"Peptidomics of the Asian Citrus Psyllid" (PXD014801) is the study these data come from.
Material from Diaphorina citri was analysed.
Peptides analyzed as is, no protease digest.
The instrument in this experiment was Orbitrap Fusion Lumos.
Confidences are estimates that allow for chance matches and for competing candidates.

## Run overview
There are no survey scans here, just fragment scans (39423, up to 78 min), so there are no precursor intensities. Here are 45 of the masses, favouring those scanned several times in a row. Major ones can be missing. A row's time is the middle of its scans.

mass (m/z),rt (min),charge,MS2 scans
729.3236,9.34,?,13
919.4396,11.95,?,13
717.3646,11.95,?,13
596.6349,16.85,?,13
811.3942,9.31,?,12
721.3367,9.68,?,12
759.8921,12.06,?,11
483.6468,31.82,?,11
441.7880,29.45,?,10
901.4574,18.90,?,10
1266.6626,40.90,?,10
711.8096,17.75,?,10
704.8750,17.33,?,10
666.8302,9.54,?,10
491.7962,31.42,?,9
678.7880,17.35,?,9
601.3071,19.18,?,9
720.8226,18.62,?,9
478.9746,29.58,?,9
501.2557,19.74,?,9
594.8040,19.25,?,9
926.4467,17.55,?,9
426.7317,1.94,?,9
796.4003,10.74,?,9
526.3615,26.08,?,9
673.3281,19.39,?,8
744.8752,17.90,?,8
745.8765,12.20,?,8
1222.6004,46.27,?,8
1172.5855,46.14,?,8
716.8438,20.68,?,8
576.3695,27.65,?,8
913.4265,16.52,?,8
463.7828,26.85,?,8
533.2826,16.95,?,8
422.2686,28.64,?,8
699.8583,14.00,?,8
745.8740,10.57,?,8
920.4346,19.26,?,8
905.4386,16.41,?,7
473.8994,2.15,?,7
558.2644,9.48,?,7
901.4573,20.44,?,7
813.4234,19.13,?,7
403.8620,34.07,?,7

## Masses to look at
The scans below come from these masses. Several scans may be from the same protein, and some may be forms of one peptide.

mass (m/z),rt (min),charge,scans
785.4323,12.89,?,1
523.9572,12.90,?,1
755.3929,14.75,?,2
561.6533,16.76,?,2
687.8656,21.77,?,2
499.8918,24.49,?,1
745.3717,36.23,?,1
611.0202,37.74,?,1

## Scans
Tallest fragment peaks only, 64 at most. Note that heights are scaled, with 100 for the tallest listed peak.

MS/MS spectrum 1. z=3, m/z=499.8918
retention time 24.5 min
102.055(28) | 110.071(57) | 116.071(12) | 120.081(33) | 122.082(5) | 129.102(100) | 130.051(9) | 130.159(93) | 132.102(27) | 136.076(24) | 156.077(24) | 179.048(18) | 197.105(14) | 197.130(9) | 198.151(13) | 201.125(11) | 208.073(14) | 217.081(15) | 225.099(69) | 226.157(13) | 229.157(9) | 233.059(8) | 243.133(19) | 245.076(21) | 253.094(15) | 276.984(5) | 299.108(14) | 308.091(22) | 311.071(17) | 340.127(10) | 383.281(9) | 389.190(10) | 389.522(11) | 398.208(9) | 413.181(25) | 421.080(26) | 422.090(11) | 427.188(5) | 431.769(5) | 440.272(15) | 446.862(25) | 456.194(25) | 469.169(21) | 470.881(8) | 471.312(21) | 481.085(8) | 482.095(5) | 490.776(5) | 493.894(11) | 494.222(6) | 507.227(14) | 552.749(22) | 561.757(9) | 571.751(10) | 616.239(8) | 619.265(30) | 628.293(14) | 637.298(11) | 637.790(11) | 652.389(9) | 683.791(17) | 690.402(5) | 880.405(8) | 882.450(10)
Interpretation: SHDEFSGPKHDEL
Chance of being right: 99%
Source protein: peptidylprolyl isomerase (LOC103521664, A0A1S3DPH7)
Fragment annotation:
* 132.102 = y1
* 398.208 = y7 2+
* 882.450 = y8
* 637.298 = y11 2+
* 470.881 = y12 3+
* 225.099 = b2
* 340.127 = b3
* 469.169 = b4
* 616.239 = b5
* 561.757 = b10 2+
* 619.265 = b11 2+
* 683.791 = b12 2+
* 243.133 = y2-H2O
* 628.293 = y11-H2O 2+
* 552.749 = b10-H2O 2+
* 197.105 = a2
* 493.894 = precursor-H2O 3+
* 494.222 = precursor-NH3 3+
* 102.055 = E immonium
* 110.071 = H immonium
* 120.081 = F immonium

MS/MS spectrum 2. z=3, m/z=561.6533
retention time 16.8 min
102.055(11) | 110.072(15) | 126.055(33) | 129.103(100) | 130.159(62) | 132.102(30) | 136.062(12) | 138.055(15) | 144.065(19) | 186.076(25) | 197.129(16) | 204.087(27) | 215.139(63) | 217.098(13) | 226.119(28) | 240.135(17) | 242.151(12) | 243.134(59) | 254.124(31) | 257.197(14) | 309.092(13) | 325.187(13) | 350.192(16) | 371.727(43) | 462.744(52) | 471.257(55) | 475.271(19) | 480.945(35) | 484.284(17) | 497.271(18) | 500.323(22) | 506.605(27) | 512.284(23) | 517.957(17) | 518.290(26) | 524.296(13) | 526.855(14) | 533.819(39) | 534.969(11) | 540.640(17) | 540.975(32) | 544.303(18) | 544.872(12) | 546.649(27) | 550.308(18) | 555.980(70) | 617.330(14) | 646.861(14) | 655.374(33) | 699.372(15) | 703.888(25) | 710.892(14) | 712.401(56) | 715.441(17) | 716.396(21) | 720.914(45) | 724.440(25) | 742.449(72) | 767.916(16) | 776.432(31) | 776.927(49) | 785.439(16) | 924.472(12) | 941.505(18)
Interpretation: LEKKKDPQVKDNQL
Chance of being right: 99%
Source protein: Neprilysin-1-like (LOC103512868, A0A3Q0J0M1)
Fragment annotation:
* 132.102 = y1
* 617.330 = y5
* 716.396 = y6
* 941.505 = y8
* 471.257 = y8 2+
* 720.914 = y12 2+
* 480.945 = y12 3+
* 785.439 = y13 2+
* 243.134 = b2
* 742.449 = b6
* 371.727 = b6 2+
* 484.284 = b8 2+
* 533.819 = b9 2+
* 655.374 = b11 2+
* 712.401 = b12 2+
* 776.432 = b13 2+
* 242.151 = y2-H2O
* 699.372 = y6-NH3
* 350.192 = y6-NH3 2+
* 462.744 = y8-NH3 2+
* 776.927 = y13-NH3 2+
* 724.440 = b6-H2O
* 646.861 = b11-NH3 2+
* 703.888 = b12-NH3 2+
* 767.916 = b13-NH3 2+
* 215.139 = a2
* 555.980 = precursor-NH3 3+
* 226.119 = int. PQ
* 257.197 = int. KK
* 325.187 = int. PQV
* 500.323 = int. KKKD
* 102.055 = E immonium

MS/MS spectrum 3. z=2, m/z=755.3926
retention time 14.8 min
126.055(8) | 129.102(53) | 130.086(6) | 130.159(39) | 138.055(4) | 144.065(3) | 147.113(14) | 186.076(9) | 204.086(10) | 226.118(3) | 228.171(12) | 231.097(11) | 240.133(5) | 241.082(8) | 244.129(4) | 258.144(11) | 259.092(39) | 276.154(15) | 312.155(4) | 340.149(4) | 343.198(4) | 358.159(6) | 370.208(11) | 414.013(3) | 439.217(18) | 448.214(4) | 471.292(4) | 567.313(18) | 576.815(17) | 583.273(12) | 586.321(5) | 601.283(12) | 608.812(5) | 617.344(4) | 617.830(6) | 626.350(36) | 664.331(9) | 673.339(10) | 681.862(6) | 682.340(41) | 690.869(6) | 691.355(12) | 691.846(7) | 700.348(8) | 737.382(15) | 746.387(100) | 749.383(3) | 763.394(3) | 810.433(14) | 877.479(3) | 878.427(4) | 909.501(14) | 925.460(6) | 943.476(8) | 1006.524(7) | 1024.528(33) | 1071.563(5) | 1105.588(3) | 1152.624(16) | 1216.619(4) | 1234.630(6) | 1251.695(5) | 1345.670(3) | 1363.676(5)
Interpretation: EEVKDVKDKYEK
Chance of being right: 99%
Source protein: 2-oxoglutarate dehydrogenase, mitochondrial-like (LOC103519217, A0A1S4EN41)
Fragment annotation:
* 147.113 = y1
* 276.154 = y2
* 439.217 = y3
* 567.313 = y4
* 682.340 = y5
* 810.433 = y6
* 909.501 = y7
* 1024.528 = y8
* 1152.624 = y9
* 576.815 = y9 2+
* 1251.695 = y10
* 626.350 = y10 2+
* 690.869 = y11 2+
* 259.092 = b2
* 358.159 = b3
* 601.283 = b5
* 700.348 = b6
* 943.476 = b8
* 1071.563 = b9
* 1234.630 = b10
* 1363.676 = b11
* 129.102 = y1-H2O
* 130.086 = y1-NH3
* 258.144 = y2-H2O
* 664.331 = y5-H2O
* 1006.524 = y8-H2O
* 617.344 = y10-H2O 2+
* 681.862 = y11-H2O 2+
* 241.082 = b2-H2O
* 340.149 = b3-H2O
* 583.273 = b5-H2O
* 925.460 = b8-H2O
* 1216.619 = b10-H2O
* 608.812 = b10-H2O 2+
* 1345.670 = b11-H2O
* 673.339 = b11-H2O 2+
* 231.097 = a2
* 746.387 = precursor-H2O 2+
* 228.171 = int. VK
* 244.129 = int. KD
* 343.198 = int. VKD
* 471.292 = int. KDVK

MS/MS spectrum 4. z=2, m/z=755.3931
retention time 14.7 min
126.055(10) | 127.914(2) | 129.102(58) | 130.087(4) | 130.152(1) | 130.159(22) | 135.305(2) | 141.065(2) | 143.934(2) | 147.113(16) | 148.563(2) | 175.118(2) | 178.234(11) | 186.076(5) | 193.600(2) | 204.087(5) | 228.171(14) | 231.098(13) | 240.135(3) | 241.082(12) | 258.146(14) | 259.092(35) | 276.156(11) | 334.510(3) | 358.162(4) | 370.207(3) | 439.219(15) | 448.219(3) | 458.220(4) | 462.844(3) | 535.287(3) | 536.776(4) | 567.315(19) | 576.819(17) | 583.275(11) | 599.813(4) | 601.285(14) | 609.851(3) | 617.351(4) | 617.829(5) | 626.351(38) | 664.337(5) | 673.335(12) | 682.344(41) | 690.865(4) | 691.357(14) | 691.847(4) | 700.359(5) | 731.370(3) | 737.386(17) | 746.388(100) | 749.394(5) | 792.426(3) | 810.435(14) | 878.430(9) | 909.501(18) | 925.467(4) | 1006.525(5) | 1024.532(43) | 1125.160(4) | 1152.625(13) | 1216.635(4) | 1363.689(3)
Same precursor as scan 3 and at about the same time. Shared peaks include that scan's y5, y6, y7, y8, y9, y9 2+, y10 2+ and y11 2+.
Interpretation: EEVKDVKDKYEK
Chance of being right: 99%
Source protein: 2-oxoglutarate dehydrogenase, mitochondrial-like (LOC103519217, A0A1S4EN41)
Fragment annotation:
* 147.113 = y1
* 276.156 = y2
* 439.219 = y3
* 567.315 = y4
* 682.344 = y5
* 810.435 = y6
* 909.501 = y7
* 1024.532 = y8
* 1152.625 = y9
* 576.819 = y9 2+
* 626.351 = y10 2+
* 690.865 = y11 2+
* 259.092 = b2
* 358.162 = b3
* 601.285 = b5
* 700.359 = b6
* 617.829 = b10 2+
* 1363.689 = b11
* 129.102 = y1-H2O
* 130.087 = y1-NH3
* 258.146 = y2-H2O
* 664.337 = y5-H2O
* 792.426 = y6-H2O
* 1006.525 = y8-H2O
* 617.351 = y10-H2O 2+
* 241.082 = b2-H2O
* 583.275 = b5-H2O
* 925.467 = b8-H2O
* 1216.635 = b10-H2O
* 673.335 = b11-H2O 2+
* 231.098 = a2
* 746.388 = precursor-H2O 2+
* 228.171 = int. VK
* 535.287 = int. KDKY

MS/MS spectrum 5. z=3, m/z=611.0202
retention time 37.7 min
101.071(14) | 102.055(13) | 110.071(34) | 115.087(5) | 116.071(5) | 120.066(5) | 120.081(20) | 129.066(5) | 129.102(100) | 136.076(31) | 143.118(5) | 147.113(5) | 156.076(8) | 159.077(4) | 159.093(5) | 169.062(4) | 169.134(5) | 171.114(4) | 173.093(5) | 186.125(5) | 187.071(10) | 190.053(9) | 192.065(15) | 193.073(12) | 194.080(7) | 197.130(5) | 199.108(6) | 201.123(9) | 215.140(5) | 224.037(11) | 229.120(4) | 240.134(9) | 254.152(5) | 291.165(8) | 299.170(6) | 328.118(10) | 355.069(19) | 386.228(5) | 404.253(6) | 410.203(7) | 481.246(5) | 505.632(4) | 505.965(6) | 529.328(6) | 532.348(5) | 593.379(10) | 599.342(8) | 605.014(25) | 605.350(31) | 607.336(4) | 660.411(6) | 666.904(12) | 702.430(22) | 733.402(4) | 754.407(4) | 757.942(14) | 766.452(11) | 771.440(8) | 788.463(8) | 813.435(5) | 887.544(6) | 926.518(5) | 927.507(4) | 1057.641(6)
Interpretation: EGLQAFKGLVQQKLSGK
Chance of being right: 99%
Source protein: Glutathione S-transferase 1 (LOC103512792, A0A1S4EFV7)
Fragment annotation:
* 147.113 = y1
* 291.165 = y3
* 404.253 = y4
* 532.348 = y5
* 660.411 = y6
* 788.463 = y7
* 887.544 = y8
* 1057.641 = y10
* 529.328 = y10 2+
* 593.379 = y11 2+
* 666.904 = y12 2+
* 702.430 = y13 2+
* 766.452 = y14 2+
* 187.071 = b2
* 129.102 = y1-H2O
* 186.125 = y2-H2O
* 771.440 = y7-NH3
* 386.228 = y7-NH3 2+
* 757.942 = y14-NH3 2+
* 169.062 = b2-H2O
* 410.203 = b4-H2O
* 481.246 = b5-H2O
* 813.435 = b8-H2O
* 926.518 = b9-H2O
* 927.507 = b9-NH3
* 102.055 = a1
* 159.077 = a2
* 605.014 = precursor-H2O 3+
* 605.350 = precursor-NH3 3+
* 143.118 = int. GL-CO
* 171.114 = int. GL
* 201.123 = int. LS
* 299.170 = int. GLQ
* 101.071 = Q immonium
* 120.081 = F immonium

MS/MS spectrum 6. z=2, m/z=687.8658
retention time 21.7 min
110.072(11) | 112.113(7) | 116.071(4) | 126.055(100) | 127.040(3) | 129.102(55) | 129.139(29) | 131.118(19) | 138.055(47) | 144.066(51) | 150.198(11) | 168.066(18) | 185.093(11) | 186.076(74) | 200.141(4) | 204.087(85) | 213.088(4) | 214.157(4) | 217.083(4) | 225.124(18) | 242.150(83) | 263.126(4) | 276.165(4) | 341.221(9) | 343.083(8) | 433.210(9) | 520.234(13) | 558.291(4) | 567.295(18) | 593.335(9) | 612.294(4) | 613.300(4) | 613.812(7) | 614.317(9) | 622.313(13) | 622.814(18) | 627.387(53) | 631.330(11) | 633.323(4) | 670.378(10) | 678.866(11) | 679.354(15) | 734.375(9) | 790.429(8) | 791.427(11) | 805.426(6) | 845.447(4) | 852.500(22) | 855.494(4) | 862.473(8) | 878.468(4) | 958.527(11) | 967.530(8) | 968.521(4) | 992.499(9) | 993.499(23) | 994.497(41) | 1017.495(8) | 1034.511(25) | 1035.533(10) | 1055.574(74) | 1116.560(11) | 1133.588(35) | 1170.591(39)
Interpretation: IQVGDKTISKDNG
Chance of being right: 99%
Source protein: acetyl-CoA C-acyltransferase (LOC103511957, A0A1S3D5P3)
Fragment annotation:
* 433.210 = y4
* 520.234 = y5
* 633.323 = y6
* 734.375 = y7
* 862.473 = y8
* 1034.511 = y10
* 1133.588 = y11
* 567.295 = y11 2+
* 631.330 = y12 2+
* 242.150 = b2
* 341.221 = b3
* 855.494 = b8
* 593.335 = b11 2+
* 845.447 = y8-NH3
* 1017.495 = y10-NH3
* 1116.560 = y11-NH3
* 558.291 = y11-H2O 2+
* 622.313 = y12-H2O 2+
* 622.814 = y12-NH3 2+
* 225.124 = b2-NH3
* 214.157 = a2
* 678.866 = precursor-H2O 2+
* 679.354 = precursor-NH3 2+

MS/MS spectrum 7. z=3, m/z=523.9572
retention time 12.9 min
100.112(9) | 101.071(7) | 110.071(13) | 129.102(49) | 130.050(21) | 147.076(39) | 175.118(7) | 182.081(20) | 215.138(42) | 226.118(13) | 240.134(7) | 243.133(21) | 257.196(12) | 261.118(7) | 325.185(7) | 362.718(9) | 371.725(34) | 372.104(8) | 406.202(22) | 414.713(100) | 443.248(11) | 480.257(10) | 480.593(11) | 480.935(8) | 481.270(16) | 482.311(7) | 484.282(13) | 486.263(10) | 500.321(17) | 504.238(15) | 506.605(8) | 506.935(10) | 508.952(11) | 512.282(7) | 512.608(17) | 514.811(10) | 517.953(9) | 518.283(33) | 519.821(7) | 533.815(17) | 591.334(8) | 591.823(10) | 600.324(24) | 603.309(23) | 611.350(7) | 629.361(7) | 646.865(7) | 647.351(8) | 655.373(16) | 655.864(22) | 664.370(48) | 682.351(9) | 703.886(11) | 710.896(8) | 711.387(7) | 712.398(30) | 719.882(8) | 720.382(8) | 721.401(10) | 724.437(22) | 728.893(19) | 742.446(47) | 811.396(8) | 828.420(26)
Against scan 2, this peptide measures about 113.09 Da lighter. Shared peaks include that scan's b2, b6, b6 2+, b8 2+, b9 2+, b11 2+ and b12 2+. Shifted by that mass, divided by the ion's charge: that scan's y5 to 504.238 (y4 here), y6 to 603.309 (y5 here), y8 to 828.420 (y7 here), y8 2+ to 414.713 (y7 2+ here), y12 2+ to 664.370 (y11 2+ here).
Interpretation: LEKKKDPQVKDNQ
Chance of being right: 99%
Source protein: Neprilysin-1-like (LOC103512868, A0A3Q0J0M1)
Fragment annotation:
* 147.076 = y1
* 261.118 = y2
* 504.238 = y4
* 603.309 = y5
* 828.420 = y7
* 414.713 = y7 2+
* 600.324 = y10 2+
* 664.370 = y11 2+
* 443.248 = y11 3+
* 728.893 = y12 2+
* 486.263 = y12 3+
* 243.133 = b2
* 742.446 = b6
* 371.725 = b6 2+
* 484.282 = b8 2+
* 533.815 = b9 2+
* 655.373 = b11 2+
* 712.398 = b12 2+
* 130.050 = y1-NH3
* 811.396 = y7-NH3
* 406.202 = y7-NH3 2+
* 655.864 = y11-NH3 2+
* 719.882 = y12-H2O 2+
* 720.382 = y12-NH3 2+
* 724.437 = b6-H2O
* 362.718 = b6-H2O 2+
* 646.865 = b11-NH3 2+
* 703.886 = b12-NH3 2+
* 215.138 = a2
* 517.953 = precursor-H2O 3+
* 518.283 = precursor-NH3 3+
* 226.118 = int. PQ
* 257.196 = int. KK
* 325.185 = int. PQV
* 500.321 = int. KKKD
* 682.351 = int. PQVKDN
* 101.071 = Q immonium

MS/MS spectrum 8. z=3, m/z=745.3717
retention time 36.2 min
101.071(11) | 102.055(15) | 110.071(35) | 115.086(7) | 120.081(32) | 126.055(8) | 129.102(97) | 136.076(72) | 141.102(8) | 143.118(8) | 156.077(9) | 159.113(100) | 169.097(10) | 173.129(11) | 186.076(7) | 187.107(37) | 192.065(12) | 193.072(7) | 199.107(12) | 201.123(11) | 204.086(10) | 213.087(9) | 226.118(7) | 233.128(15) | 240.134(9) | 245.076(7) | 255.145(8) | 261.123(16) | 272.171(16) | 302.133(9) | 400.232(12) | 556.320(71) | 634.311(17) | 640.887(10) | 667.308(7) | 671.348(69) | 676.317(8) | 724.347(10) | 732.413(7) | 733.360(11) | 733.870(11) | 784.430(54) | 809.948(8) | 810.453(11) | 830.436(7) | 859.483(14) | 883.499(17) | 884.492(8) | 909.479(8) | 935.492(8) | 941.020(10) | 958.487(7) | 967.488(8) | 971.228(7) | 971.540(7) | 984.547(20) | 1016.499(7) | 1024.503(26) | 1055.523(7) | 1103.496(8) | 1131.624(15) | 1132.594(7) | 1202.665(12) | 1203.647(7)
Interpretation: SVDDSATNNKAFTVLDGVQPR
Chance of being right: 99%
Source protein: Integral membrane protein 2 (LOC103514278, A0A1S3D9Z0)
Fragment annotation:
* 272.171 = y2
* 400.232 = y3
* 556.320 = y5
* 671.348 = y6
* 784.430 = y7
* 883.499 = y8
* 984.547 = y9
* 1131.624 = y10
* 1202.665 = y11
* 830.436 = y15 2+
* 909.479 = y17 2+
* 1024.503 = y19 2+
* 187.107 = b2
* 302.133 = b3
* 1103.496 = b11
* 676.317 = b13 2+
* 255.145 = y2-NH3
* 958.487 = y18-NH3 2+
* 169.097 = b2-H2O
* 667.308 = b13-H2O 2+
* 159.113 = a2
* 173.129 = int. TV-CO
* 201.123 = int. TV
* 226.118 = int. QP
* 101.071 = Q immonium
* 120.081 = F immonium

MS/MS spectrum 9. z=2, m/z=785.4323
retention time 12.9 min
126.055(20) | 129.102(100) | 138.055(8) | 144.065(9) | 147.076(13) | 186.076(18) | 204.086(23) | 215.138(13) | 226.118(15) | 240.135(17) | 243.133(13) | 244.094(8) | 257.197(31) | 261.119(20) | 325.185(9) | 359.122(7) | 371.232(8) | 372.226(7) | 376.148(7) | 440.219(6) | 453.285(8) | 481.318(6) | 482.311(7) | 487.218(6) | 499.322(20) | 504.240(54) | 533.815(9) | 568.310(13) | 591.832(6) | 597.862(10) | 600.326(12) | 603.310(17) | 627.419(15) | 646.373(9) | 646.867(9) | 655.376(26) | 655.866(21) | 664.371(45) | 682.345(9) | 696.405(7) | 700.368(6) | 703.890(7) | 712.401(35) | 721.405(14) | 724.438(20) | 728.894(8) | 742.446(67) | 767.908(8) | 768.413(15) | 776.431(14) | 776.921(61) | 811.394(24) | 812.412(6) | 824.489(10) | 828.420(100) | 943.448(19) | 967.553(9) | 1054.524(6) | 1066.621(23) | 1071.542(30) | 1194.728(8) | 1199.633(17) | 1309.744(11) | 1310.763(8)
The same neutral mass as scan 7, in a different charge state and at about the same time. The peaks in common include that scan's y1, y2, y4, y5, y7, y10 2+, y11 2+ and y12 2+.
Interpretation: LEKKKDPQVKDNQ
Chance of being right: 99%
Source protein: Neprilysin-1-like (LOC103512868, A0A3Q0J0M1)
Fragment annotation:
* 147.076 = y1
* 261.119 = y2
* 376.148 = y3
* 504.240 = y4
* 603.310 = y5
* 828.420 = y7
* 943.448 = y8
* 1071.542 = y9
* 1199.633 = y10
* 600.326 = y10 2+
* 664.371 = y11 2+
* 728.894 = y12 2+
* 243.133 = b2
* 371.232 = b3
* 499.322 = b4
* 627.419 = b5
* 742.446 = b6
* 967.553 = b8
* 1066.621 = b9
* 533.815 = b9 2+
* 1194.728 = b10
* 597.862 = b10 2+
* 1309.744 = b11
* 655.376 = b11 2+
* 712.401 = b12 2+
* 244.094 = y2-NH3
* 359.122 = y3-NH3
* 487.218 = y4-NH3
* 811.394 = y7-NH3
* 1054.524 = y9-NH3
* 655.866 = y11-NH3 2+
* 481.318 = b4-H2O
* 724.438 = b6-H2O
* 646.373 = b11-H2O 2+
* 646.867 = b11-NH3 2+
* 703.890 = b12-NH3 2+
* 215.138 = a2
* 776.431 = precursor-H2O 2+
* 776.921 = precursor-NH3 2+
* 226.118 = int. PQ
* 257.197 = int. KK
* 325.185 = int. PQV
* 372.226 = int. KKD
* 453.285 = int. PQVK
* 568.310 = int. PQVKD

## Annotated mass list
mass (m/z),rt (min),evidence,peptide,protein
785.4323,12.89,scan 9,LEKKKDPQVKDNQ,Neprilysin-1-like (A0A3Q0J0M1)
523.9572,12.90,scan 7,LEKKKDPQVKDNQ,Neprilysin-1-like (A0A3Q0J0M1)
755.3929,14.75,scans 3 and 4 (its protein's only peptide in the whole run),EEVKDVKDKYEK,"2-oxoglutarate dehydrogenase, mitochondrial-like (A0A1S4EN41) (rests on one peptide)"
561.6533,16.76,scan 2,LEKKKDPQVKDNQL,Neprilysin-1-like (A0A3Q0J0M1)
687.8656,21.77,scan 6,IQVGDKTISKDNG,acetyl-CoA C-acyltransferase (A0A1S3D5P3)
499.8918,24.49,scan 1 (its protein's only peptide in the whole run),SHDEFSGPKHDEL,peptidylprolyl isomerase (A0A1S3DPH7) (rests on one peptide)
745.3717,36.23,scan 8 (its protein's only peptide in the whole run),SVDDSATNNKAFTVLDGVQPR,Integral membrane protein 2 (A0A1S3D9Z0) (rests on one peptide)
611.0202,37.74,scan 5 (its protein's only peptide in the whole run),EGLQAFKGLVQQKLSGK,Glutathione S-transferase 1 (A0A1S4EFV7) (rests on one peptide)

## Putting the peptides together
- Scans 2, 7 and 9: 2 peptides of Neprilysin-1-like (LOC103512868, A0A3Q0J0M1). These scans cover residues 41-54 of its 741 residues.